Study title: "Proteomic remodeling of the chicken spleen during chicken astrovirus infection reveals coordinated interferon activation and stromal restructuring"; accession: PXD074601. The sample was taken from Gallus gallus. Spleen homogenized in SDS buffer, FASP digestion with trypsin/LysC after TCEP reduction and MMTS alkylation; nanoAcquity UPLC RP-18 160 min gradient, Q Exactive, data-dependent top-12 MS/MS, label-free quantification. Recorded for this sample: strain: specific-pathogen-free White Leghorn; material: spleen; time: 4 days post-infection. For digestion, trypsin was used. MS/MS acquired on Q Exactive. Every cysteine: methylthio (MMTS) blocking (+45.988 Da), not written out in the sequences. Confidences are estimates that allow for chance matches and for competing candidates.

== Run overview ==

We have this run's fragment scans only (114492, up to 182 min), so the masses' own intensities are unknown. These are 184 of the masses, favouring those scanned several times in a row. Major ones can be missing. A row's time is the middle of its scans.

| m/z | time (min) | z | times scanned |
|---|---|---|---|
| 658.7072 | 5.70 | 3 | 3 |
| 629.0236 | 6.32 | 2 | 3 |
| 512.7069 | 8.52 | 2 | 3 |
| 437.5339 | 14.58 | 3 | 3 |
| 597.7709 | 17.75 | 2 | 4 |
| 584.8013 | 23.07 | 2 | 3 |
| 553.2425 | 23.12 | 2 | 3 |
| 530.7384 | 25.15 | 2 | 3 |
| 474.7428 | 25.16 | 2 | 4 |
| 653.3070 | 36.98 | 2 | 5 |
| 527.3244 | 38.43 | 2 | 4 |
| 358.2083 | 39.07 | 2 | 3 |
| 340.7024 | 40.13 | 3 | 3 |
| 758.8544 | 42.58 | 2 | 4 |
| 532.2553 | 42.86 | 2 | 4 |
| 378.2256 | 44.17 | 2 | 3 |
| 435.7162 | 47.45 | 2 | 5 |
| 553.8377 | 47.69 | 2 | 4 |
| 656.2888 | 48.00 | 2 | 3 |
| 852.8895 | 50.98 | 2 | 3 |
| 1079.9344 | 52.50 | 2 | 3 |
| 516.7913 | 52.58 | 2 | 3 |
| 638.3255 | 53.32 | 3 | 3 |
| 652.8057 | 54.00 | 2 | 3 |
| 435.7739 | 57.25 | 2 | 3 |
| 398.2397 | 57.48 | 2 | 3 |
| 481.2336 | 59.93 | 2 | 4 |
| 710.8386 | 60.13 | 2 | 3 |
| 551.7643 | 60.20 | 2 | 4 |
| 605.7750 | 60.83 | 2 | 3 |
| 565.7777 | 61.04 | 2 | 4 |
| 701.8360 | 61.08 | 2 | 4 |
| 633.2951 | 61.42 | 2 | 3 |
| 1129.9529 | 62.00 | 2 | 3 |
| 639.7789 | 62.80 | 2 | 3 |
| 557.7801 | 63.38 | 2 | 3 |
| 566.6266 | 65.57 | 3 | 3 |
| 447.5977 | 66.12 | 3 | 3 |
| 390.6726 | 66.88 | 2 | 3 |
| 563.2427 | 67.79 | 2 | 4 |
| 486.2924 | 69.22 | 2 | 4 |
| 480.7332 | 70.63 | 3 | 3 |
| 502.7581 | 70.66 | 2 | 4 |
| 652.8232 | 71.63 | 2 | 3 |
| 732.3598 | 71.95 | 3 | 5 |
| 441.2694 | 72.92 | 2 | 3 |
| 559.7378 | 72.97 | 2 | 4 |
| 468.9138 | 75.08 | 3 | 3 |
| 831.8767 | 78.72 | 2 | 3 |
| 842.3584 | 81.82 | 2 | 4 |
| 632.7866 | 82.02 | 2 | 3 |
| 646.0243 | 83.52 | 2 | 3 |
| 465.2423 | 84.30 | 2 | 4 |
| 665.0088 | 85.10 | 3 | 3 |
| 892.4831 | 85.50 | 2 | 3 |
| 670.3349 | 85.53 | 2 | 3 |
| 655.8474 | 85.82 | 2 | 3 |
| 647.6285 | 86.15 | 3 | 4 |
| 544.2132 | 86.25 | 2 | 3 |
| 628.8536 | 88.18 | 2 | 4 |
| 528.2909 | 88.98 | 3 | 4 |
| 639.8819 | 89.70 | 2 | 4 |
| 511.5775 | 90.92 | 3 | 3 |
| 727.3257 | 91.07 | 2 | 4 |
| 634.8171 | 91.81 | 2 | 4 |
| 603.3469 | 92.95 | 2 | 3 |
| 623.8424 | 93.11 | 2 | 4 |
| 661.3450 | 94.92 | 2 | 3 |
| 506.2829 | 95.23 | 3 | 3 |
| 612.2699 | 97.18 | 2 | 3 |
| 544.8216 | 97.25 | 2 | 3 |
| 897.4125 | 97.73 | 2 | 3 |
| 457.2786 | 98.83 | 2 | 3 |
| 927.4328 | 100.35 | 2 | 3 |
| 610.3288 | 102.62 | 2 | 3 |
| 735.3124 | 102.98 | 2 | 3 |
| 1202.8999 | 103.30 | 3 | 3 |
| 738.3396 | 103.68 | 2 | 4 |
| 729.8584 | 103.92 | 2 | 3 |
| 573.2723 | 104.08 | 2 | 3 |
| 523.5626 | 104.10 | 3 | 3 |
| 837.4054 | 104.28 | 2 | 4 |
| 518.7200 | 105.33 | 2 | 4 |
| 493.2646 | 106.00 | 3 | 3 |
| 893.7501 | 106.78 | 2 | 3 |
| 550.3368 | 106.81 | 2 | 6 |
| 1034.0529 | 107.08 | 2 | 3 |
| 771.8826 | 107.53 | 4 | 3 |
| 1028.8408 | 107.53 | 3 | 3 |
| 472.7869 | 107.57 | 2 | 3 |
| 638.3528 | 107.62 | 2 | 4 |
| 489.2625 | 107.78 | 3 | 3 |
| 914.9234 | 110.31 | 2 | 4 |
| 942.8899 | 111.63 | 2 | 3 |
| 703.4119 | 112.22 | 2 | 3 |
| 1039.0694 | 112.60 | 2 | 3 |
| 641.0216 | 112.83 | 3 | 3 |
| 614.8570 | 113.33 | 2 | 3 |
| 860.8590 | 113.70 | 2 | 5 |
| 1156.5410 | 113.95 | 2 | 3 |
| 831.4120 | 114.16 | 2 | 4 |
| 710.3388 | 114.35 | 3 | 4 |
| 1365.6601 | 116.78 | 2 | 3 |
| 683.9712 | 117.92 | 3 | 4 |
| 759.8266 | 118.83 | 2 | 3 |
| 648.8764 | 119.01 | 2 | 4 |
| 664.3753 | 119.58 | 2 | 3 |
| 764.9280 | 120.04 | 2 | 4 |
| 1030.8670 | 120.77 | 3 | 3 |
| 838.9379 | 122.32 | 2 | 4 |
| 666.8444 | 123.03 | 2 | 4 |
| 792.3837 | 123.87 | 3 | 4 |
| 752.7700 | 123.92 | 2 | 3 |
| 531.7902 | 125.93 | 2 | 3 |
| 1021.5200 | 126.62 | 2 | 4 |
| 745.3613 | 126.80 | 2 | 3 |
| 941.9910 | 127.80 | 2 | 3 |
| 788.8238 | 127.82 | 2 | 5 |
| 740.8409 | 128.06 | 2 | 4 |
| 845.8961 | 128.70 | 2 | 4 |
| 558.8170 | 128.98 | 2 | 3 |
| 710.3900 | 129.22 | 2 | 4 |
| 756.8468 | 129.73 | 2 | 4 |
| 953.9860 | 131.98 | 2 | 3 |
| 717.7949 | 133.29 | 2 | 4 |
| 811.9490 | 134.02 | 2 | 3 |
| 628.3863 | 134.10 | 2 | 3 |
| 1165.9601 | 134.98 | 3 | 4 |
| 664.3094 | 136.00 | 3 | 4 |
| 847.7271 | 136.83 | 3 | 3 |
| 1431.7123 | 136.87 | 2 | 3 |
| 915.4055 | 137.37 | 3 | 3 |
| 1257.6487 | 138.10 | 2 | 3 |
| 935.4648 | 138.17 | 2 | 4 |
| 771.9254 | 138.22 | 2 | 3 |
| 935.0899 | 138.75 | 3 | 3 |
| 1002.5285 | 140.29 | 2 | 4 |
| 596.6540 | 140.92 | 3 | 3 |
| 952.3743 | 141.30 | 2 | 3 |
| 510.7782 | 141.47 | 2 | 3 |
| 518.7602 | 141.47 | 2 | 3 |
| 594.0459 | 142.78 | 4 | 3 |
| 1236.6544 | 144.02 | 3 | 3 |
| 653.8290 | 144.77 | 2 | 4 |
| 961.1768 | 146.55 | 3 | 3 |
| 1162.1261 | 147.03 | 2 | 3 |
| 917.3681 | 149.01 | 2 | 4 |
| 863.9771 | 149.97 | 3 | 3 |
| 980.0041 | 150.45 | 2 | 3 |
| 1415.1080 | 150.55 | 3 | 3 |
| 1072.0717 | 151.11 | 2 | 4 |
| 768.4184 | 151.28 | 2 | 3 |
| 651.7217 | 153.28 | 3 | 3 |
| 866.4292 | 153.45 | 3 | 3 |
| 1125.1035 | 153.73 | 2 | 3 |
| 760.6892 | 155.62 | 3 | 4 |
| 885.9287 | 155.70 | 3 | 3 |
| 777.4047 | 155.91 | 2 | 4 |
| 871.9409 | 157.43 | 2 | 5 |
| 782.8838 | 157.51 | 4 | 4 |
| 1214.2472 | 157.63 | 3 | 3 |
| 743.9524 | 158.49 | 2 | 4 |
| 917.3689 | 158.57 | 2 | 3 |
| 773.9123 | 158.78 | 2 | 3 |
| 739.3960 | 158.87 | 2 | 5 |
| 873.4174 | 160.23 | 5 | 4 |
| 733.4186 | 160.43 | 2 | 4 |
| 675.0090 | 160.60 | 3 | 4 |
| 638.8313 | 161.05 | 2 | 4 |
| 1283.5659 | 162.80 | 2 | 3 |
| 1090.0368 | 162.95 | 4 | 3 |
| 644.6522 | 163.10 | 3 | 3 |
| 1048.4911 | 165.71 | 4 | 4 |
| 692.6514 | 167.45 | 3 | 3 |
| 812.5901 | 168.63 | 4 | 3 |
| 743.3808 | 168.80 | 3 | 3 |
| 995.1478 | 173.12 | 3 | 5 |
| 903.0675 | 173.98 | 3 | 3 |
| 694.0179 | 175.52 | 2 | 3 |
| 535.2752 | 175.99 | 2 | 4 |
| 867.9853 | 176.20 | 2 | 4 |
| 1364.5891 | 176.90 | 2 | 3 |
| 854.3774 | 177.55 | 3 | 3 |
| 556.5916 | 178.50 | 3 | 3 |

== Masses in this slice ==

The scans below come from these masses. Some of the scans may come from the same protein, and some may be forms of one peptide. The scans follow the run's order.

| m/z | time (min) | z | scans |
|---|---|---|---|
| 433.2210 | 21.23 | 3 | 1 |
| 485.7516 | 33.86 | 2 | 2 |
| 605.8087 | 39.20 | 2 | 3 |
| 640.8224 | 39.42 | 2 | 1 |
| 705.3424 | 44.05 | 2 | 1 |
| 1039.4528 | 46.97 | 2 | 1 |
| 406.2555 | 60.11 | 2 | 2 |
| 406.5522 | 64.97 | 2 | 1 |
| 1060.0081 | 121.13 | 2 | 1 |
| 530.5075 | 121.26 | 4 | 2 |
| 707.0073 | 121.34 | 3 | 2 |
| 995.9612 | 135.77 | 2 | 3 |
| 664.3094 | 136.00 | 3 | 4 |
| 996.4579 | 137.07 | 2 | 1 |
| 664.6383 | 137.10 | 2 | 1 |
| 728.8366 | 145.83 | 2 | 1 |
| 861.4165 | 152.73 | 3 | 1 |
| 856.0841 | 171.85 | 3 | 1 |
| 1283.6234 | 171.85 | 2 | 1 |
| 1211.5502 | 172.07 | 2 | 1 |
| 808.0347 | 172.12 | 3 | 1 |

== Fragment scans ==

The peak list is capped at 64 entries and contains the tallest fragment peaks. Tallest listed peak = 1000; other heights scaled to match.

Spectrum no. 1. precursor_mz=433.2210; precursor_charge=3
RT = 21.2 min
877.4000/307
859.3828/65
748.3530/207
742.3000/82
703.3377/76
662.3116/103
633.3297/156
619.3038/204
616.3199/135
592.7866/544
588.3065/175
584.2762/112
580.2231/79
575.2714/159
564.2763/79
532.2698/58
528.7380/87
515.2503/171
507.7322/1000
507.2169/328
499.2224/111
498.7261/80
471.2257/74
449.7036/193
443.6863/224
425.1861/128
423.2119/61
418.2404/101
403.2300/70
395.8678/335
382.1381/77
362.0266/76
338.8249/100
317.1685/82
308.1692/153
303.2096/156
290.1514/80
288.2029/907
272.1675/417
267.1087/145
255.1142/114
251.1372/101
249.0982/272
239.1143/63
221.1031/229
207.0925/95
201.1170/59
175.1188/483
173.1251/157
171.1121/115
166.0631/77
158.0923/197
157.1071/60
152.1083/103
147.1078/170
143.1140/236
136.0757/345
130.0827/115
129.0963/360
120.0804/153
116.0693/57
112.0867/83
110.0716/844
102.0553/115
Interpreted peaks: 303.2096 y2 +RK, 152.1083 y2++, 418.2404 y3 +N[Deamidated], 633.3297 y5 +SQ, 317.1685 y5++, 748.3530 y6 +D, 877.4000 y7 +E, 507.7322 y8++ +H, 338.8249 y8+++, 564.2763 y9++ +I, 592.7866 y10++ +G, 171.1121 b2 +LG, 859.3828 y7-H2O, 498.7261 y8-H2O++, 499.2224 y8-NH3++, 584.2762 y10-NH3++, 308.1692 int GIH, 102.0553 E immonium, 110.0716 H immonium, 112.0867 R-NH3 immonium
Best hit: LGIHEDSQN[Deamidated]RK
Conf.: high, 99%
Also possible: none close
Source protein: Heat shock protein HSP 90-alpha (HSP90AA1, P11501)

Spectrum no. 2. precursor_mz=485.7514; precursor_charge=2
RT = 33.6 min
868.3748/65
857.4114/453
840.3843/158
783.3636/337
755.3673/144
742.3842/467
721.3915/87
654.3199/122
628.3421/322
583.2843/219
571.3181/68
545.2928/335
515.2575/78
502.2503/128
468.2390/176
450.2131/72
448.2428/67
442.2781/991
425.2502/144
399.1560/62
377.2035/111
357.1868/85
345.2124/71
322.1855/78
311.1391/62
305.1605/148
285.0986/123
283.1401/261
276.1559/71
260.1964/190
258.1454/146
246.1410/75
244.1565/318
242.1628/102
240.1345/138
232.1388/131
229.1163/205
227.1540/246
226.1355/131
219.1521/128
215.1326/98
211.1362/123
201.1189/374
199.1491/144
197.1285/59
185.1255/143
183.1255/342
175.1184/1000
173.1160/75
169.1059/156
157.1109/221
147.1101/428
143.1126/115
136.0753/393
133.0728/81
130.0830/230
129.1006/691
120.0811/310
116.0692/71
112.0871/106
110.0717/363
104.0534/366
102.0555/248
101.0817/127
Interpreted peaks: 175.1184 y1 +R, 232.1388 y2 +G, 442.2781 y4 +PL, 571.3181 y5 +E, 628.3421 y6 +G, 742.3842 y7 +N, 857.4114 y8 +D, 229.1163 b2 +LD, 425.2502 y4-NH3, 840.3843 y8-NH3, 102.0555 E immonium, 112.0871 R-NH3 immonium
Best hit: LDNGEPLGR
Conf.: high, 99%
Also possible: none close
Source protein: Heat shock protein HSP 90-alpha (HSP90AA1, P11501)

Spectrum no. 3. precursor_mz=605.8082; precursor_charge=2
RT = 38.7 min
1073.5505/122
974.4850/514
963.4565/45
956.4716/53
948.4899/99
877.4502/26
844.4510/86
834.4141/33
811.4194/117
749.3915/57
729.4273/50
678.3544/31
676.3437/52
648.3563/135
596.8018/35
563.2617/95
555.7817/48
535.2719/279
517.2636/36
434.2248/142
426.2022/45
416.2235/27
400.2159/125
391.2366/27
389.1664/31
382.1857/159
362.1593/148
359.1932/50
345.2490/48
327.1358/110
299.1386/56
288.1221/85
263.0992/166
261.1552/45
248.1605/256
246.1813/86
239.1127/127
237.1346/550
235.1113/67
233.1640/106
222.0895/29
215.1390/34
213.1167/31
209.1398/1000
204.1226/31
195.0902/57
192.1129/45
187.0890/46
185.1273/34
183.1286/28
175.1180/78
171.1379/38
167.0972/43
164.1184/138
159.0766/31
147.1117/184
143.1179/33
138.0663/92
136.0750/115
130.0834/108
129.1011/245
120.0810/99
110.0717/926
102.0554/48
Interpreted peaks: 147.1117 y1 +K, 248.1605 y2 +T, 434.2248 y4 +GE, 535.2719 y5 +T, 648.3563 y6 +I, 811.4194 y7 +Y, 974.4850 y8 +Y, 1073.5505 y9 +V, 237.1346 b2 +HV, 563.2617 b4 +YY, 676.3437 b5 +I, 834.4141 b7 +TG, 963.4565 b8 +E, 129.1011 y1-H2O, 359.1932 y3-H2O, 517.2636 y5-H2O, 956.4716 y8-H2O, 382.1857 b3-H2O, 209.1398 a2, 596.8018 prec-H2O++, 159.0766 int TG, 215.1390 int IT, 299.1386 int YY-CO, 327.1358 int YY, 389.1664 int TGET, 426.2022 int VYY, 102.0554 E immonium, 110.0717 H immonium, 136.0750 Y immonium
Best hit: HVYYITGETK
Conf.: high, 99%
Also possible: none close
Source protein: Heat shock protein HSP 90-alpha (HSP90AA1, P11501)

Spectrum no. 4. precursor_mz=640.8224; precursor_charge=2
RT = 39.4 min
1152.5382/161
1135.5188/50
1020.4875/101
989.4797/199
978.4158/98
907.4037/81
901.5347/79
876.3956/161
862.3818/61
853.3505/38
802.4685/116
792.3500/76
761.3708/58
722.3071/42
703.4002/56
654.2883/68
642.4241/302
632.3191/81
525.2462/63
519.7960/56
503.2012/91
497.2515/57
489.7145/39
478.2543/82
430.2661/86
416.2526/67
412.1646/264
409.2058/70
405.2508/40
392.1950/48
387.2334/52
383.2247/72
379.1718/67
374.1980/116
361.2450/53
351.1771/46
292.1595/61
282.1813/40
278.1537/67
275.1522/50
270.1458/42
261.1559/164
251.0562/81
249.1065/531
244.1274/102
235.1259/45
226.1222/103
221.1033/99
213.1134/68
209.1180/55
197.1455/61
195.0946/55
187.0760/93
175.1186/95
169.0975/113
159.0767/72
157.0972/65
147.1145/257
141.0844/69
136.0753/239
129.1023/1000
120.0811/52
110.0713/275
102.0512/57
Interpreted peaks: 147.1145 y1 +K, 261.1559 y2 +N, 632.3191 y5 +EEL, 761.3708 y6 +E, 876.3956 y7 +D, 989.4797 y8 +I, 1152.5382 y9 +Y, 405.2508 b3 +KYI, 907.4037 b7, 1020.4875 b8 +L, 129.1023 y1-H2O, 244.1274 y2-NH3, 1135.5188 y9-NH3, 136.0753 Y immonium
Best hit: KYIDEEELNK
Conf.: high, 99%
Also possible: none close
Source protein: Heat shock protein HSP 90-alpha (HSP90AA1, P11501)

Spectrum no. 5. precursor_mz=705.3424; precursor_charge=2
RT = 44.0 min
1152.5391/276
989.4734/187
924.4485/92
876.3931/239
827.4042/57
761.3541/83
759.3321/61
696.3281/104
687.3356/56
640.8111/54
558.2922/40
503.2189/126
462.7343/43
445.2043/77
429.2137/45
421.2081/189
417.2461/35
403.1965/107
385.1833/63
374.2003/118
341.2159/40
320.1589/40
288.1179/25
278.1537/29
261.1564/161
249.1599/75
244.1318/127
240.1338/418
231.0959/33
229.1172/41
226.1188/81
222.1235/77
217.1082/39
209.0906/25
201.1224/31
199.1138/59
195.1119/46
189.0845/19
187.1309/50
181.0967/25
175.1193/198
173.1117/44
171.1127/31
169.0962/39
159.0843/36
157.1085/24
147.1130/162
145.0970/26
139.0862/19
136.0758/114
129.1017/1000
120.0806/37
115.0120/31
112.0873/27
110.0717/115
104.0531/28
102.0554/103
Relative to scan 4, this peptide measures about 129.04 Da heavier. The peaks in common include that scan's y1, y2, y6, y7, y8 and y9.
Interpreted peaks: 147.1130 y1 +K, 261.1564 y2 +N, 761.3541 y6, 876.3931 y7 +D, 989.4734 y8 +I, 1152.5391 y9 +Y, 640.8111 y10++ +K, 421.2081 b3 +EKY, 129.1017 y1-H2O, 244.1318 y2-NH3, 240.1338 b2-H2O, 403.1965 b3-H2O, 445.2043 b7-H2O++, 102.0554 a1, 696.3281 prec-H2O++, 201.1224 int ID-CO, 229.1172 int ID, 136.0758 Y immonium
Best hit: EKYIDEEELNK
Conf.: high, 99%
Also possible: none close
Source protein: Heat shock protein HSP 90-alpha (HSP90AA1, P11501)

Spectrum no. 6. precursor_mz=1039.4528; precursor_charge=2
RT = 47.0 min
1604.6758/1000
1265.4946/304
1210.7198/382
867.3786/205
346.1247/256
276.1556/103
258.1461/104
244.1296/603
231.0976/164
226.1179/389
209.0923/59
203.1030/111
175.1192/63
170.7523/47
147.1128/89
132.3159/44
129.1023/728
Interpreted peaks: 147.1128 y1 +K, 276.1556 y2 +E, 1265.4946 y11, 1604.6758 y14 +PEI, 231.0976 b2 +TE, 346.1247 b3 +D, 129.1023 y1-H2O, 258.1461 y2-H2O, 203.1030 a2, 244.1296 int DK
Best hit: TEDKPEIEDVGSDEEEEK
Conf.: fairly high, 90%
Also possible: none close
Source protein: Heat shock protein HSP 90-alpha (HSP90AA1, P11501)

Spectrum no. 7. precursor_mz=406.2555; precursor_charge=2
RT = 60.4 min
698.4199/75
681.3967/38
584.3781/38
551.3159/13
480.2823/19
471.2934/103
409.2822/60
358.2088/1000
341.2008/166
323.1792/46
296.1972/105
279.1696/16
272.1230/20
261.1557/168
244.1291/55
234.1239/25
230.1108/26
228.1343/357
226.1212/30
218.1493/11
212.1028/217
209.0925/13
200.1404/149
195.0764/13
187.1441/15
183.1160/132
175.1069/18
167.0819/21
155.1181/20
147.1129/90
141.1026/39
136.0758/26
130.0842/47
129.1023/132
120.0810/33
Interpreted peaks: 147.1129 y1 +K, 261.1557 y2 +N, 358.2088 y3 +P, 471.2934 y4 +I, 584.3781 y5 +L, 698.4199 y6 +N, 228.1343 b2 +IN, 129.1023 y1-H2O, 130.0842 y1-NH3, 244.1291 y2-NH3, 681.3967 y6-NH3, 341.2008 y6-NH3++, 200.1404 a2, 212.1028 int PN
Best hit: INLIPNK
Conf.: high, 99%
Also possible: none close
Source protein: Heat shock protein HSP 90-alpha (HSP90AA1, P11501)

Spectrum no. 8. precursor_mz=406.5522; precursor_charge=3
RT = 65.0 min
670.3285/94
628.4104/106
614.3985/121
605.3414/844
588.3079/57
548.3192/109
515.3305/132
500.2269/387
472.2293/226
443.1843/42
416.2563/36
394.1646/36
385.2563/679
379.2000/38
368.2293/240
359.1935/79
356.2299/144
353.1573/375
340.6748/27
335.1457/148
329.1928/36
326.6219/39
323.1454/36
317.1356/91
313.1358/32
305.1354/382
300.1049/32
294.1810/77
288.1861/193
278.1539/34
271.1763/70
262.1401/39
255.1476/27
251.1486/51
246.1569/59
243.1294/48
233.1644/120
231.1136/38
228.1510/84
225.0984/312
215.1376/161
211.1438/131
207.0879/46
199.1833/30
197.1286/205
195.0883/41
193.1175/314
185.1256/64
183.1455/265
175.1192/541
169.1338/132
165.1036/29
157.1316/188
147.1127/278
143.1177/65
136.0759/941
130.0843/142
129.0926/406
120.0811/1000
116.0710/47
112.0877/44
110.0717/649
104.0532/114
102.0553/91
Interpreted peaks: 175.1192 y1 +R, 385.2563 y3 +PI, 548.3192 y4 +Y, 605.3414 y5 +G, 225.0984 b2 +HS, 353.1573 b3 +Q, 500.2269 b4 +F, 670.3285 b6 +IG, 271.1763 y2-NH3, 368.2293 y3-NH3, 207.0879 b2-H2O, 335.1457 b3-H2O, 472.2293 a4, 211.1438 int PI, 110.0717 H immonium, 112.0877 R-NH3 immonium, 120.0811 F immonium, 136.0759 Y immonium
Best hit: HSQFIGYPIR
Conf.: high, 99%
Also possible: none close
Source protein: Heat shock protein HSP 90-alpha (HSP90AA1, P11501)

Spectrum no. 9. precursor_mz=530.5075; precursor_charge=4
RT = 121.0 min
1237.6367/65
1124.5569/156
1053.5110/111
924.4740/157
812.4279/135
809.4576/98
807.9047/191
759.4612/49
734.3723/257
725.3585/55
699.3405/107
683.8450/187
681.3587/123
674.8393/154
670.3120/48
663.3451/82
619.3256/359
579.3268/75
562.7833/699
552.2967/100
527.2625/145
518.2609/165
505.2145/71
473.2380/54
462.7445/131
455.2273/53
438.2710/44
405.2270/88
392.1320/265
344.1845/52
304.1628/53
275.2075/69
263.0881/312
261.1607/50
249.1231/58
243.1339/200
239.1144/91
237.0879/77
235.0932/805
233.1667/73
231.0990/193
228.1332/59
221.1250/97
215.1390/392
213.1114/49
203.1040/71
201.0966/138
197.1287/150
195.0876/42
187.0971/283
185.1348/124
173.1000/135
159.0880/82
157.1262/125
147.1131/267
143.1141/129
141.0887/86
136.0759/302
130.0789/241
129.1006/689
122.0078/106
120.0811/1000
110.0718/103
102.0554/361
Interpreted peaks: 147.1131 y1 +K, 275.2075 y2 +K, 438.2710 y3 +Y, 681.3587 y5 +EN, 809.4576 y6 +K, 405.2270 y6++, 924.4740 y7 +D, 462.7445 y7++, 1053.5110 y8 +E, 527.2625 y8++, 1124.5569 y9 +A, 562.7833 y9++, 1237.6367 y10 +L, 619.3256 y10++, 683.8450 y11++ +E, 734.3723 y12++ +T, 807.9047 y13++ +F, 263.0881 b2 +CL, 392.1320 b3 +E, 505.2145 b4 +L, 129.1006 y1-H2O, 663.3451 y5-H2O, 518.2609 y8-H2O++, 674.8393 y11-H2O++, 725.3585 y12-H2O++, 122.0078 a1, 235.0932 a2, 203.1040 int TE-CO, 215.1390 int LE-CO, 231.0990 int TE, 233.1667 int LF-CO, 243.1339 int LE, 249.1231 int FT, 261.1607 int LF, 344.1845 int TEL, 102.0554 E immonium, 120.0811 F immonium, 136.0759 Y immonium
Best hit: CLELFTELAEDKENYKK
Conf.: high, 99%
Also possible: none close
Source protein: Heat shock protein HSP 90-alpha (HSP90AA1, P11501) (or a close relative)

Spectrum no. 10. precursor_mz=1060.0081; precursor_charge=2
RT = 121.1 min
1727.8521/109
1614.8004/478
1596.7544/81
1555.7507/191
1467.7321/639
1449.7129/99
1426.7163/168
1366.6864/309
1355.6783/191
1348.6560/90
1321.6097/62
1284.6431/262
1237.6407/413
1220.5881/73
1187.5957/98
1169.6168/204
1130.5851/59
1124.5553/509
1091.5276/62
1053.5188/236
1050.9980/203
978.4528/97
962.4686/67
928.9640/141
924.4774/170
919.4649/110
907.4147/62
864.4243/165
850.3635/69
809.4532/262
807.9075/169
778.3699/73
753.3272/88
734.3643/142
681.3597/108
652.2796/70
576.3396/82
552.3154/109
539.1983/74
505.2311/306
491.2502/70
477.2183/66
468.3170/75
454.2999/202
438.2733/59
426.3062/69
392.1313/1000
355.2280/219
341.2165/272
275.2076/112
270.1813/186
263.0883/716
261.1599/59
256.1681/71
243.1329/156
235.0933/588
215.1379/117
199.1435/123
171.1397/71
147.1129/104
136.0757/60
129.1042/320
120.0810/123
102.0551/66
The same neutral mass as scan 9, at another charge and at about the same time. Recurring here: that scan's y5, y6, y7, y8, y9, y10, y12++ and y13++.
Interpreted peaks: 147.1129 y1 +K, 275.2076 y2 +K, 438.2733 y3 +Y, 552.3154 y4 +N, 681.3597 y5 +E, 809.4532 y6 +K, 924.4774 y7 +D, 1053.5188 y8 +E, 1124.5553 y9 +A, 1237.6407 y10 +L, 1366.6864 y11 +E, 1467.7321 y12 +T, 734.3643 y12++, 1614.8004 y13 +F, 807.9075 y13++, 928.9640 y15++ +EL, 263.0883 b2 +CL, 392.1313 b3 +E, 652.2796 b5 +LF, 753.3272 b6 +T, 1348.6560 y11-H2O, 1449.7129 y12-H2O, 978.4528 b16-NH3++, 235.0933 a2, 1050.9980 prec-H2O++, 215.1379 int LE-CO, 243.1329 int LE, 261.1599 int LF, 491.2502 int ELFT, 102.0551 E immonium, 120.0810 F immonium, 136.0757 Y immonium
Best hit: CLELFTELAEDKENYKK
Conf.: high, 99%
Also possible: none close
Source protein: Heat shock protein HSP 90-alpha (HSP90AA1, P11501) (or a close relative)

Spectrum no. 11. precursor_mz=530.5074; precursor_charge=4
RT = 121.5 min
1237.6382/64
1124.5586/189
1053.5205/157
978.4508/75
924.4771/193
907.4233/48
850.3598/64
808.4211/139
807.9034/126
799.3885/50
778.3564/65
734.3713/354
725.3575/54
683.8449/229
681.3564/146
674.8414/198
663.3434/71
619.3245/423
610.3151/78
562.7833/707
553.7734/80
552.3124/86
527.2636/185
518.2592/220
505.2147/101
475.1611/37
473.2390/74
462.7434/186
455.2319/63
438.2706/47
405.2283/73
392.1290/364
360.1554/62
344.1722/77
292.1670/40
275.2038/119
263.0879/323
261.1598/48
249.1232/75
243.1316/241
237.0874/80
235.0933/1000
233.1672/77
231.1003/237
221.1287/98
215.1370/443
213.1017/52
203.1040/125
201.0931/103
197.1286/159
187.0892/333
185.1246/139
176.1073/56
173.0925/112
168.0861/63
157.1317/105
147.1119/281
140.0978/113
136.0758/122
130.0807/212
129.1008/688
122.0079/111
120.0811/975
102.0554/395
Same precursor as scan 9. Recurring here: that scan's y8++, y9, y9++, y10, y10++, y11++, y12++ and y13++.
Interpreted peaks: 147.1119 y1 +K, 275.2038 y2 +K, 438.2706 y3 +Y, 552.3124 y4 +N, 681.3564 y5 +E, 405.2283 y6++ +K, 924.4771 y7 +D, 462.7434 y7++, 1053.5205 y8 +E, 527.2636 y8++, 1124.5586 y9 +A, 562.7833 y9++, 1237.6382 y10 +L, 619.3245 y10++, 683.8449 y11++ +E, 734.3713 y12++ +T, 807.9034 y13++ +F, 263.0879 b2 +CL, 392.1290 b3 +E, 505.2147 b4 +L, 129.1008 y1-H2O, 663.3434 y5-H2O, 518.2592 y8-H2O++, 553.7734 y9-H2O++, 610.3151 y10-H2O++, 674.8414 y11-H2O++, 725.3575 y12-H2O++, 799.3885 y13-NH3++, 122.0079 a1, 235.0933 a2, 215.1370 int LE-CO, 221.1287 int FT-CO, 243.1316 int LE, 249.1232 int FT, 261.1598 int LF, 292.1670 int YK, 102.0554 E immonium, 120.0811 F immonium, 136.0758 Y immonium
Best hit: CLELFTELAEDKENYKK
Conf.: high, 99%
Also possible: none close
Source protein: Heat shock protein HSP 90-alpha (HSP90AA1, P11501) (or a close relative)

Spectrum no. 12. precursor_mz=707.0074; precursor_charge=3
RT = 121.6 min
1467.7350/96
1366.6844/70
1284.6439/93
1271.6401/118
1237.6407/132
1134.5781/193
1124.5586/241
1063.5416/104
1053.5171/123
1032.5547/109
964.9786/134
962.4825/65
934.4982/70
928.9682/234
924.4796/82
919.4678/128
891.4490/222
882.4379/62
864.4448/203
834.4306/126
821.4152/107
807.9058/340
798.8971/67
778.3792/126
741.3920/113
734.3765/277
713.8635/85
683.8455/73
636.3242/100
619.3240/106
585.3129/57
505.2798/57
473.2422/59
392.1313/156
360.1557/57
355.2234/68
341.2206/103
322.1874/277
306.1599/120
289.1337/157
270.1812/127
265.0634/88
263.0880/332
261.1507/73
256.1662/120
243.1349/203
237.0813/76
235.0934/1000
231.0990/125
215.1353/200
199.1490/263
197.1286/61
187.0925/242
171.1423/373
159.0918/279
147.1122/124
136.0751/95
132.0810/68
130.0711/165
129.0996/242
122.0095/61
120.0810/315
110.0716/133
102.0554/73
Same neutral mass as scan 11, in a different charge state and at about the same time. Shared peaks include scan 11's y7, y8, y9, y10, y10++, y11++, y12++ and y13++.
Interpreted peaks: 147.1122 y1 +K, 924.4796 y7, 1053.5171 y8 +E, 1124.5586 y9 +A, 1237.6407 y10 +L, 619.3240 y10++, 1366.6844 y11 +E, 683.8455 y11++, 1467.7350 y12 +T, 734.3765 y12++, 807.9058 y13++ +F, 864.4448 y14++ +L, 928.9682 y15++ +E, 263.0880 b2 +CL, 392.1313 b3 +E, 798.8971 y13-H2O++, 122.0095 a1, 235.0934 a2, 231.0990 int TE, 243.1349 int LE, 102.0554 E immonium, 120.0810 F immonium, 136.0751 Y immonium
Best hit: CLELFTELAEDKENYKK
Conf.: high, 99%
Also possible: none close
Source protein: Heat shock protein HSP 90-alpha (HSP90AA1, P11501) (or a close relative)

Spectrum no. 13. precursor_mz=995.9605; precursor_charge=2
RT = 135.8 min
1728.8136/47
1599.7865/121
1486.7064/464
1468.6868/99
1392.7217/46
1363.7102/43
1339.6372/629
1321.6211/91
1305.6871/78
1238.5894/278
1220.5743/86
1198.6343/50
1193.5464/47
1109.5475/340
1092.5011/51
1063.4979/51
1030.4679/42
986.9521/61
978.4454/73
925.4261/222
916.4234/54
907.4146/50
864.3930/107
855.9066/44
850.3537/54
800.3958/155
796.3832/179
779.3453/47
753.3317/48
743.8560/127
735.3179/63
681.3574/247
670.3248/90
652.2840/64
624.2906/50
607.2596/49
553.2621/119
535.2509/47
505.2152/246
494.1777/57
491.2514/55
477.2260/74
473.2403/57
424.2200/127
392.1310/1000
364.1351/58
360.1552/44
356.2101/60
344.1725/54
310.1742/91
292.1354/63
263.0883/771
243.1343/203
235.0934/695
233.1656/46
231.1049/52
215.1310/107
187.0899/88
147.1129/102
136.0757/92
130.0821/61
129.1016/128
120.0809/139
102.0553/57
Against scan 12, the neutral mass is about 128.09 Da lighter. The peaks in common include scan 12's b2, b3 and y1. Shifted by that mass: scan 12's y7 to 796.3832 (y6 here), y8 to 925.4261 (y7 here), y10 to 1109.5475 (y9 here), y11 to 1238.5894 (y10 here), y12 to 1339.6372 (y11 here).
Interpreted peaks: 147.1129 y1 +K, 310.1742 y2 +Y, 424.2200 y3 +N, 553.2621 y4 +E, 681.3574 y5 +K, 796.3832 y6 +D, 925.4261 y7 +E, 1109.5475 y9 +LA, 1238.5894 y10 +E, 1339.6372 y11 +T, 670.3248 y11++, 1486.7064 y12 +F, 743.8560 y12++, 1599.7865 y13 +L, 800.3958 y13++, 263.0883 b2 +CL, 392.1310 b3 +E, 505.2152 b4 +L, 652.2840 b5 +F, 753.3317 b6 +T, 129.1016 y1-H2O, 535.2509 y4-H2O, 907.4146 y7-H2O, 978.4454 y8-H2O, 1220.5743 y10-H2O, 1321.6211 y11-H2O, 1468.6868 y12-H2O, 855.9066 y14-H2O++, 735.3179 b6-H2O, 235.0934 a2, 364.1351 a3, 624.2906 a5, 986.9521 prec-H2O++, 243.1343 int LE, 491.2514 int ELFT, 102.0553 E immonium, 120.0809 F immonium, 136.0757 Y immonium
Best hit: CLELFTELAEDKENYK
Conf.: high, 99%
Also possible: none close
Source protein: Heat shock protein HSP 90-alpha (HSP90AA1, P11501) (or a close relative)

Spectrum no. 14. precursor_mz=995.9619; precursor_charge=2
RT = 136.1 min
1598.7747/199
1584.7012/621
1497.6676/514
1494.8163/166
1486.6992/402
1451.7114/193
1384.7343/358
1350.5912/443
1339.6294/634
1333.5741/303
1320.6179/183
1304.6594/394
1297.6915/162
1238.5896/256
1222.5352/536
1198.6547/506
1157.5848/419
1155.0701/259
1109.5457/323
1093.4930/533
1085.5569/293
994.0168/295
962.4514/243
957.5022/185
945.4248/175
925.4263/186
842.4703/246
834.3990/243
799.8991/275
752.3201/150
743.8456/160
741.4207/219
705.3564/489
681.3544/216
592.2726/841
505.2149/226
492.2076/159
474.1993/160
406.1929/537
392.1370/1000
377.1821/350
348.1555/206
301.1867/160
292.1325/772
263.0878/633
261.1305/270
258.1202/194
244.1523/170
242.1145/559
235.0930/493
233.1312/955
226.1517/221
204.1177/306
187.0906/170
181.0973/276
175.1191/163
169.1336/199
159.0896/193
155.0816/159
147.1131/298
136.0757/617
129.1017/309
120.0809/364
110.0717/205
Same precursor as scan 13 and at about the same time. The peaks in common include scan 13's b4, y1, y5, y7, y9, y10, y11 and y12.
Interpreted peaks: 147.1131 y1 +K, 681.3544 y5, 925.4263 y7 +ED, 1109.5457 y9 +LA, 1238.5896 y10 +E, 1339.6294 y11 +T, 1486.6992 y12 +F, 263.0878 b2 +CL, 505.2149 b4 +EL, 129.1017 y1-H2O, 235.0930 a2, 120.0809 F immonium, 136.0757 Y immonium
Best hit: CLELFTELAEDKENYK
Conf.: high, 99%
Also possible: none close
Source protein: Heat shock protein HSP 90-alpha (HSP90AA1, P11501) (or a close relative)

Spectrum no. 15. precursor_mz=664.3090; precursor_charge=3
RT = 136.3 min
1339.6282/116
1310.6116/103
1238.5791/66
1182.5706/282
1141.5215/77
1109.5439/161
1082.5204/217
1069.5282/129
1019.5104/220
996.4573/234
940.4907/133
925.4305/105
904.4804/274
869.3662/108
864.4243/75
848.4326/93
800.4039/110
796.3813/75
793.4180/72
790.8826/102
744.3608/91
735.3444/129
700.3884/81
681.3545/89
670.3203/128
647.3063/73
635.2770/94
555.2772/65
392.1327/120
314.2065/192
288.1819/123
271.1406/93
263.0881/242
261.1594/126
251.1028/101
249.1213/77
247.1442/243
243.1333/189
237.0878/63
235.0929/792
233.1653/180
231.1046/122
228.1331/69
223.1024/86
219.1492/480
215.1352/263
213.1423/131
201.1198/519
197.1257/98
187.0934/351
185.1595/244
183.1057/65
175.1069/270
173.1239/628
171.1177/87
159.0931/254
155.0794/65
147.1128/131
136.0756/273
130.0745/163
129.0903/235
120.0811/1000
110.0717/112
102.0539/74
The same neutral mass as scan 13, at another charge. The peaks in common include that scan's y5, y6, y7, y9, y10, y11, y11++ and y13++.
Interpreted peaks: 147.1128 y1 +K, 681.3545 y5, 796.3813 y6 +D, 925.4305 y7 +E, 996.4573 y8 +A, 1109.5439 y9 +L, 555.2772 y9++, 1238.5791 y10 +E, 1339.6282 y11 +T, 670.3203 y11++, 800.4039 y13++ +LF, 263.0881 b2 +CL, 392.1327 b3 +E, 735.3444 y12-NH3++, 235.0929 a2, 102.0539 E immonium, 120.0811 F immonium, 136.0756 Y immonium
Best hit: CLELFTELAEDKENYK
Conf.: high, 99%
Also possible: none close
Source protein: Heat shock protein HSP 90-alpha (HSP90AA1, P11501) (or a close relative)

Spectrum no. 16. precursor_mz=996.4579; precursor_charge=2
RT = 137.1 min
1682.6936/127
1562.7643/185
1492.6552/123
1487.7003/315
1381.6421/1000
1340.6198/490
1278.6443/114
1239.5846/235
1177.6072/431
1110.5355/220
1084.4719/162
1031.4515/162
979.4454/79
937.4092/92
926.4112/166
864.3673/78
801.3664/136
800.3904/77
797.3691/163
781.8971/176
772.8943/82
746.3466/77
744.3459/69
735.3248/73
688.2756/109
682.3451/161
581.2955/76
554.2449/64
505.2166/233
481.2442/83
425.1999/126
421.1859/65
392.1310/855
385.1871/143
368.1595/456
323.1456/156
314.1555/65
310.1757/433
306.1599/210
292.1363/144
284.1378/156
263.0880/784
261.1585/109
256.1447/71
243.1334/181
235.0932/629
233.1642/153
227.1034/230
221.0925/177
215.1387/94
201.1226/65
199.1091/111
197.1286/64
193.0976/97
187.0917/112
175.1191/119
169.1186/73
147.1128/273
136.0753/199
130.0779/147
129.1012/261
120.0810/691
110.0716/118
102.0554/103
Relative to scan 14, the neutral mass is about 0.99 Da heavier. The peaks in common include that scan's b2, b4 and y1. Moved by the same mass: scan 14's y5 to 682.3451, y7 to 926.4112, y9 to 1110.5355, y10 to 1239.5846, y11 to 1340.6198.
Interpreted peaks: 147.1128 y1 +K, 310.1757 y2 +Y, 425.1999 y3 +N[Deamidated], 554.2449 y4 +E, 682.3451 y5 +K, 797.3691 y6 +D, 926.4112 y7 +E, 1110.5355 y9 +LA, 1239.5846 y10 +E, 1340.6198 y11 +T, 1487.7003 y12 +F, 744.3459 y12++, 263.0880 b2 +CL, 392.1310 b3 +E, 505.2166 b4 +L, 129.1012 y1-H2O, 979.4454 y8-H2O, 735.3248 b6-H2O, 864.3673 b7-H2O, 235.0932 a2, 215.1387 int LE-CO, 233.1642 int LF-CO, 243.1334 int LE, 261.1585 int LF, 102.0554 E immonium, 120.0810 F immonium, 136.0753 Y immonium
Best hit: CLELFTELAEDKEN[Deamidated]YK
Conf.: fairly high, 90%
Also possible: none close
Source protein: Heat shock protein HSP 90-alpha (HSP90AA1, P11501) (or a close relative)

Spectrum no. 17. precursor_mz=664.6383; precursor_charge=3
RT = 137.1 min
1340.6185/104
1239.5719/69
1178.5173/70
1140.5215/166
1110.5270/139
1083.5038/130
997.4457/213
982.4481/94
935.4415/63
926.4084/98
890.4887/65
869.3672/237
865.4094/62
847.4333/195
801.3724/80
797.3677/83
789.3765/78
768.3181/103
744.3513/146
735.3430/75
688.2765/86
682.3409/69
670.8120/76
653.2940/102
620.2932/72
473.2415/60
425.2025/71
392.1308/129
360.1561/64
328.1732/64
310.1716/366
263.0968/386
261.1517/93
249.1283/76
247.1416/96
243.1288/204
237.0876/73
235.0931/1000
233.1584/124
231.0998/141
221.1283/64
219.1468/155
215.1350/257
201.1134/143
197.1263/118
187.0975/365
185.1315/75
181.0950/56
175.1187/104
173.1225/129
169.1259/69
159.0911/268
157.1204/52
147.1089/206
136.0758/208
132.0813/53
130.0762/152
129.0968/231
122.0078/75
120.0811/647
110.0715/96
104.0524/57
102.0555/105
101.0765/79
The same neutral mass as scan 16, in a different charge state and at about the same time. The peaks in common include that scan's y3, y5, y6, y7, y9, y10, y11 and y12++.
Interpreted peaks: 310.1716 y2 +YK, 425.2025 y3 +N[Deamidated], 682.3409 y5 +KE, 797.3677 y6 +D, 926.4084 y7 +E, 997.4457 y8 +A, 1110.5270 y9 +L, 1239.5719 y10 +E, 620.2932 y10++, 1340.6185 y11 +T, 670.8120 y11++, 744.3513 y12++ +F, 865.4094 y14++ +EL, 392.1308 b3 +CLE, 735.3430 y12-H2O++, 122.0078 a1, 235.0931 a2, 102.0555 E immonium, 120.0811 F immonium, 136.0758 Y immonium
Best hit: CLELFTELAEDKEN[Deamidated]YK
Conf.: high, 99%
Also possible: none close
Source protein: Heat shock protein HSP 90-alpha (HSP90AA1, P11501) (or a close relative)

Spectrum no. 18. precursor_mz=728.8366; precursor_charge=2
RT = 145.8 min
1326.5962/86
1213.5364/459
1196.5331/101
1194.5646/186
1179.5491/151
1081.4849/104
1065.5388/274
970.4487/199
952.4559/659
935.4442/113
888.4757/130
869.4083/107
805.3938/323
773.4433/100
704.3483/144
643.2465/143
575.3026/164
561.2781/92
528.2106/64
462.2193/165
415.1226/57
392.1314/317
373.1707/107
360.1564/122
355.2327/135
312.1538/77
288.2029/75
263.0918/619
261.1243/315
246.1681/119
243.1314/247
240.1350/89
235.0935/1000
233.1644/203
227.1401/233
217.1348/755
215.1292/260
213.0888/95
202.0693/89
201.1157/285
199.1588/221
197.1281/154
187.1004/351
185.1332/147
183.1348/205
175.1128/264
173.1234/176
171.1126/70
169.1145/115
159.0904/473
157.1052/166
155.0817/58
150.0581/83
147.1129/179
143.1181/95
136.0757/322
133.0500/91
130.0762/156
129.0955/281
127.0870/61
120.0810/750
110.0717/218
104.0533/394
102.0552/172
Against scan 15, this peptide measures about 534.25 Da lighter. Shared peaks include that scan's b2, b3 and y1. Moved by the same mass: that scan's y8 to 462.2193 (y4 here), y9 to 575.3026 (y5 here), y10 to 704.3483 (y6 here), y11 to 805.3938 (y7 here).
Interpreted peaks: 147.1129 y1 +K, 462.2193 y4 +AED, 575.3026 y5 +L, 704.3483 y6 +E, 805.3938 y7 +T, 952.4559 y8 +F, 1065.5388 y9 +L, 263.0918 b2 +CL, 392.1314 b3 +E, 373.1707 y3-H2O, 935.4442 y8-NH3, 235.0935 a2, 102.0552 E immonium, 120.0810 F immonium
Best hit: CLELFTELAEDK
Conf.: high, 99%
Also possible: none close
Source protein: Heat shock protein HSP 90-alpha (HSP90AA1, P11501) (or a close relative)

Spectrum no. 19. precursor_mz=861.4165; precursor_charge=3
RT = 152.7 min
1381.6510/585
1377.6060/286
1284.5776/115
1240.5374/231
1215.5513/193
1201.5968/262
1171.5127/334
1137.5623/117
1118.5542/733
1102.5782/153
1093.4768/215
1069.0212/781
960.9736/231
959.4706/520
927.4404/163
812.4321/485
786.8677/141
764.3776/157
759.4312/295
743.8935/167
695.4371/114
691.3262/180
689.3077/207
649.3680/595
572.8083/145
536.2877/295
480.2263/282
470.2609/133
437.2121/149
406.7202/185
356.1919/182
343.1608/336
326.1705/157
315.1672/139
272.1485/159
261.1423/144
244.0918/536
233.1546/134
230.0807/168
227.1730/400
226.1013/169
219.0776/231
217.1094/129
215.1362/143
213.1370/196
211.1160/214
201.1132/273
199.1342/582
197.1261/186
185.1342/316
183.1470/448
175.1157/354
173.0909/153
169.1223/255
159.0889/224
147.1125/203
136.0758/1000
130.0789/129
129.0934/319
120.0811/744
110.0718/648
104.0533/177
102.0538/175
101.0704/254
Interpreted peaks: 147.1125 y1 +K, 764.3776 y6, 927.4404 y7 +Y, 1171.5127 y9 +DE, 1284.5776 y10 +I, 1381.6510 y11 +P, 691.3262 y11++, 437.2121 b4, 536.2877 b5 +V, 649.3680 b6 +I, 812.4321 b7 +Y, 406.7202 b7++, 959.4706 b8 +M[Oxidation], 1201.5968 b10 +IE, 326.1705 int PID, 356.1919 int VQQ, 101.0704 Q immonium, 102.0538 E immonium, 104.0533 M immonium, 110.0718 H immonium, 136.0758 Y immonium
Best hit: HGLEVIYM[Oxidation]IEPIDEYCVQQLK
Conf.: high, 99%
Also possible: none close
Source protein: Heat shock protein HSP 90-alpha (HSP90AA1, P11501)

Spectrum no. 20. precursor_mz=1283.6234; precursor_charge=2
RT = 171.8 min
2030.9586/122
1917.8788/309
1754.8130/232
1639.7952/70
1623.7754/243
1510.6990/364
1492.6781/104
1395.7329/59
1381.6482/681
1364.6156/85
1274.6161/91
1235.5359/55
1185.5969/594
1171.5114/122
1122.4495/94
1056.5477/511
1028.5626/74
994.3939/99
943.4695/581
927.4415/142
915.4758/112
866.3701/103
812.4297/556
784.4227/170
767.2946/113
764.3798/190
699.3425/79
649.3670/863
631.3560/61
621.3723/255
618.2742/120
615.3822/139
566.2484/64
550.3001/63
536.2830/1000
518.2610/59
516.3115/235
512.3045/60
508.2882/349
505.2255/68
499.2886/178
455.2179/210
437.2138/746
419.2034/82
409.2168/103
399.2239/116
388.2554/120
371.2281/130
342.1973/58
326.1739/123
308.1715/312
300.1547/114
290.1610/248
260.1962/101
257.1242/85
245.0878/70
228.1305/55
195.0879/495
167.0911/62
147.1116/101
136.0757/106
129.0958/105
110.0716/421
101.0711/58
Compared with scan 19, the neutral mass is about 16.00 Da lighter. The peaks in common include scan 19's b5, b6, b7, y1, y6, y7, y9 and y11. Moved by the same mass: scan 19's b8 to 943.4695, b10 to 1185.5969.
Interpreted peaks: 147.1116 y1 +K, 260.1962 y2 +L, 388.2554 y3 +Q, 516.3115 y4 +Q, 615.3822 y5 +V, 764.3798 y6 +C, 927.4415 y7 +Y, 1171.5114 y9 +DE, 1381.6482 y11 +PI, 1510.6990 y12 +E, 1623.7754 y13 +I, 1754.8130 y14 +M, 1917.8788 y15 +Y, 2030.9586 y16 +I, 195.0879 b2 +HG, 308.1715 b3 +L, 437.2138 b4 +E, 536.2830 b5 +V, 649.3670 b6 +I, 812.4297 b7 +Y, 943.4695 b8 +M, 1056.5477 b9 +I, 1185.5969 b10 +E, 1395.7329 b12 +PI, 1639.7952 b14 +DE, 371.2281 y3-NH3, 499.2886 y4-NH3, 1364.6156 y11-NH3, 1492.6781 y12-H2O, 290.1610 b3-H2O, 419.2034 b4-H2O, 631.3560 b6-H2O, 167.0911 a2, 409.2168 a4, 508.2882 a5, 621.3723 a6, 915.4758 a8, 1028.5626 a9, 1274.6161 prec-H2O++, 257.1242 int QQ, 300.1547 int GLE, 399.2239 int GLEV, 618.2742 int PIDEY, 101.0711 Q immonium, 110.0716 H immonium, 136.0757 Y immonium
Best hit: HGLEVIYMIEPIDEYCVQQLK
Conf.: high, 99%
Also possible: none close
Source protein: Heat shock protein HSP 90-alpha (HSP90AA1, P11501)

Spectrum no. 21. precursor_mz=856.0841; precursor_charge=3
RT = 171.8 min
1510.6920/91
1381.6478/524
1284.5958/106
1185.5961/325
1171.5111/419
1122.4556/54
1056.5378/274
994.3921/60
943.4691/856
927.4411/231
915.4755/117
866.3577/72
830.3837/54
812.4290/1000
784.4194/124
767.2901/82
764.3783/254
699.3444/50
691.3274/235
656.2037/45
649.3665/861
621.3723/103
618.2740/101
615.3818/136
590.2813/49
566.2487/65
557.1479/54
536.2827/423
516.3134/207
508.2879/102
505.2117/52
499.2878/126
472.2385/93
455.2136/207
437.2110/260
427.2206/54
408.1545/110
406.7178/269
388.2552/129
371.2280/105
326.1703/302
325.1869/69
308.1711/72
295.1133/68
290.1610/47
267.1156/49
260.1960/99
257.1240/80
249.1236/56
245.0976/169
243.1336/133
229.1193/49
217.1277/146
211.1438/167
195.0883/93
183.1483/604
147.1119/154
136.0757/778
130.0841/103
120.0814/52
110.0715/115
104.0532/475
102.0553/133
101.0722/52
The same neutral mass as scan 20, in a different charge state and at about the same time. The peaks in common include that scan's y3, y4, y5, y6, y7, y9, y11 and y12.
Interpreted peaks: 147.1119 y1 +K, 260.1960 y2 +L, 388.2552 y3 +Q, 516.3134 y4 +Q, 615.3818 y5 +V, 764.3783 y6 +C, 927.4411 y7 +Y, 1171.5111 y9 +DE, 1284.5958 y10 +I, 1381.6478 y11 +P, 691.3274 y11++, 1510.6920 y12 +E, 195.0883 b2 +HG, 308.1711 b3 +L, 437.2110 b4 +E, 536.2827 b5 +V, 649.3665 b6 +I, 325.1869 b6++, 812.4290 b7 +Y, 406.7178 b7++, 943.4691 b8 +M, 472.2385 b8++, 1185.5961 b10 +IE, 130.0841 y1-NH3, 371.2280 y3-NH3, 499.2878 y4-NH3, 290.1610 b3-H2O, 508.2879 a5, 621.3723 a6, 915.4755 a8, 183.1483 int PI-CO, 211.1438 int PI, 229.1193 int EV, 243.1336 int LE, 257.1240 int QQ, 267.1156 int YM-CO, 295.1133 int YM, 326.1703 int PID, 455.2136 int EPID, 618.2740 int PIDEY, 101.0722 Q immonium, 102.0553 E immonium, 104.0532 M immonium, 110.0715 H immonium, 136.0757 Y immonium
Best hit: HGLEVIYMIEPIDEYCVQQLK
Conf.: high, 99%
Also possible: none close
Source protein: Heat shock protein HSP 90-alpha (HSP90AA1, P11501)

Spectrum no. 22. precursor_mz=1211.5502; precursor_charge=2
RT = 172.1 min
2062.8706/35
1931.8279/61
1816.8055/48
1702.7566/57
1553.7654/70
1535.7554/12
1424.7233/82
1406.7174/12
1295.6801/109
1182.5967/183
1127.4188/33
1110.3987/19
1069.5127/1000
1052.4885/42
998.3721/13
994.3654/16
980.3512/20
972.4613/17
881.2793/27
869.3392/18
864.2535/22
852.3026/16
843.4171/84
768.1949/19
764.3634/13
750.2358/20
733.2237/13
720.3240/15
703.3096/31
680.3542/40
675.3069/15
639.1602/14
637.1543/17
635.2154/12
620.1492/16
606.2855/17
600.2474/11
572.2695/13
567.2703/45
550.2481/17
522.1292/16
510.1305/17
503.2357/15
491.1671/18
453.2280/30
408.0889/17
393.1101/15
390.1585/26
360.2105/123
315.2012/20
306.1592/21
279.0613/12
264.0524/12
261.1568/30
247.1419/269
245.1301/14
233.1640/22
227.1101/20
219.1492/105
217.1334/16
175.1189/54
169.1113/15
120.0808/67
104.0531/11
Interpreted peaks: 175.1189 y1 +R, 306.1592 y2 +M, 453.2280 y3 +F, 567.2703 y4 +N, 680.3542 y5 +L, 843.4171 y6 +Y, 972.4613 y7 +E, 1069.5127 y8 +P, 1182.5967 y9 +I, 1295.6801 y10 +L, 1424.7233 y11 +E, 1553.7654 y12 +E, 1702.7566 y13 +C, 1816.8055 y14 +N, 1931.8279 y15 +D, 2062.8706 y16 +M, 247.1419 b2 +VF, 869.3392 b7, 998.3721 b8 +E, 1127.4188 b9 +E, 550.2481 y4-NH3, 1052.4885 y8-NH3, 1406.7174 y11-H2O, 1535.7554 y12-H2O, 703.3096 b6-NH3, 852.3026 b7-NH3, 1110.3987 b9-NH3, 219.1492 a2, 245.1301 int IM, 408.0889 int CEE, 522.1292 int NCEE, 764.3634 int PEYLNF, 104.0531 M immonium, 120.0808 F immonium
Best hit: VFIMDNCEELIPEYLNFMR
Conf.: high, 99%
Also possible: none close
Source protein: Heat shock protein HSP 90-alpha (HSP90AA1, P11501)

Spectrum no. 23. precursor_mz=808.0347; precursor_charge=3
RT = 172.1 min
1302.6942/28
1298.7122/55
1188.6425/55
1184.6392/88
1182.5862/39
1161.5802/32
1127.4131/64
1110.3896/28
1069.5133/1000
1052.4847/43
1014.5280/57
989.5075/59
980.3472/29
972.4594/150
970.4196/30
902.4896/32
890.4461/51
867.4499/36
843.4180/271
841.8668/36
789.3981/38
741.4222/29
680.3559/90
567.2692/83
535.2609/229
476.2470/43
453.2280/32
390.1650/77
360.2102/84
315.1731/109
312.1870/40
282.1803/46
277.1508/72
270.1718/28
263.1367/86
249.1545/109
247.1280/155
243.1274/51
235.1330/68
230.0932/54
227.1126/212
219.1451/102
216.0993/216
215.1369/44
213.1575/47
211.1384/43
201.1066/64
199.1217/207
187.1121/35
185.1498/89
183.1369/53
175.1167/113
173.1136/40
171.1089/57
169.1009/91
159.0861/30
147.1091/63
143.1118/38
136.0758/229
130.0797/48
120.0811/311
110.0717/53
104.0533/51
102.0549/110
Same neutral mass as scan 22, in a different charge state and at about the same time. Recurring here: scan 22's y1, y3, y4, y5, y6, y7, y8 and y9.
Interpreted peaks: 175.1167 y1 +R, 453.2280 y3 +FM, 567.2692 y4 +N, 680.3559 y5 +L, 843.4180 y6 +Y, 972.4594 y7 +E, 1069.5133 y8 +P, 535.2609 y8++, 1182.5862 y9 +I, 1127.4131 b9, 1052.4847 y8-NH3, 1110.3896 b9-NH3, 219.1451 a2, 390.1650 int PEY, 102.0549 E immonium, 104.0533 M immonium, 120.0811 F immonium, 136.0758 Y immonium
Best hit: VFIMDNCEELIPEYLNFMR
Conf.: high, 99%
Also possible: none close
Source protein: Heat shock protein HSP 90-alpha (HSP90AA1, P11501)

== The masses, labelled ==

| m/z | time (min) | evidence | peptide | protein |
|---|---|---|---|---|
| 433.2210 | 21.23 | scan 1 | LGIHEDSQN[Deamidated]RK | HSP90AA1 |
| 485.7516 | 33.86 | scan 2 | LDNGEPLGR | HSP90AA1 |
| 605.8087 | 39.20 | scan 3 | HVYYITGETK | HSP90AA1 |
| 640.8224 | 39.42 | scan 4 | KYIDEEELNK | HSP90AA1 |
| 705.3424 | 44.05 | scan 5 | EKYIDEEELNK | HSP90AA1 |
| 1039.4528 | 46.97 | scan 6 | TEDKPEIEDVGSDEEEEK | HSP90AA1 |
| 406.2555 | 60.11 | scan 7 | INLIPNK | HSP90AA1 |
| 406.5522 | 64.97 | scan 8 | HSQFIGYPIR | HSP90AA1 |
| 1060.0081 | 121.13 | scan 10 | CLELFTELAEDKENYKK | HSP90AA1 (or a close relative) |
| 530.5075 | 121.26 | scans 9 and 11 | CLELFTELAEDKENYKK | HSP90AA1 (or a close relative) |
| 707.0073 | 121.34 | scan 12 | CLELFTELAEDKENYKK | HSP90AA1 (or a close relative) |
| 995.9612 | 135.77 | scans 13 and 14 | CLELFTELAEDKENYK | HSP90AA1 (or a close relative) |
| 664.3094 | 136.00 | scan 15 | CLELFTELAEDKENYK | HSP90AA1 (or a close relative) |
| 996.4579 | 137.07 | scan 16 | CLELFTELAEDKEN[Deamidated]YK | HSP90AA1 (or a close relative) |
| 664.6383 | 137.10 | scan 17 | CLELFTELAEDKEN[Deamidated]YK | HSP90AA1 (or a close relative) |
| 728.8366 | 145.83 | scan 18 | CLELFTELAEDK | HSP90AA1 (or a close relative) |
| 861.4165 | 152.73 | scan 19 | HGLEVIYM[Oxidation]IEPIDEYCVQQLK | HSP90AA1 |
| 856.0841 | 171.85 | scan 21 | HGLEVIYMIEPIDEYCVQQLK | HSP90AA1 |
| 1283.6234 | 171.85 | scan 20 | HGLEVIYMIEPIDEYCVQQLK | HSP90AA1 |
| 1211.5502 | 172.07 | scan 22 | VFIMDNCEELIPEYLNFMR | HSP90AA1 |
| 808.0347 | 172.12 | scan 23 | VFIMDNCEELIPEYLNFMR | HSP90AA1 |

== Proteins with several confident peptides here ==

- Scans 1, 2, 3, 4, 5, 6, 7, 8, 9, 10, 11, 12, 13, 14, 15, 16, 17, 18, 19, 20, 21, 22 and 23: 13 peptides of Heat shock protein HSP 90-alpha (HSP90AA1, P11501). These scans cover residues 77-83, 173-181, 209-218, 248-265, 278-288, 364-382, 416-432, 443-453, 486-495 and 510-530 of its 728 residues. 3 of the peptides could also come from a close relative.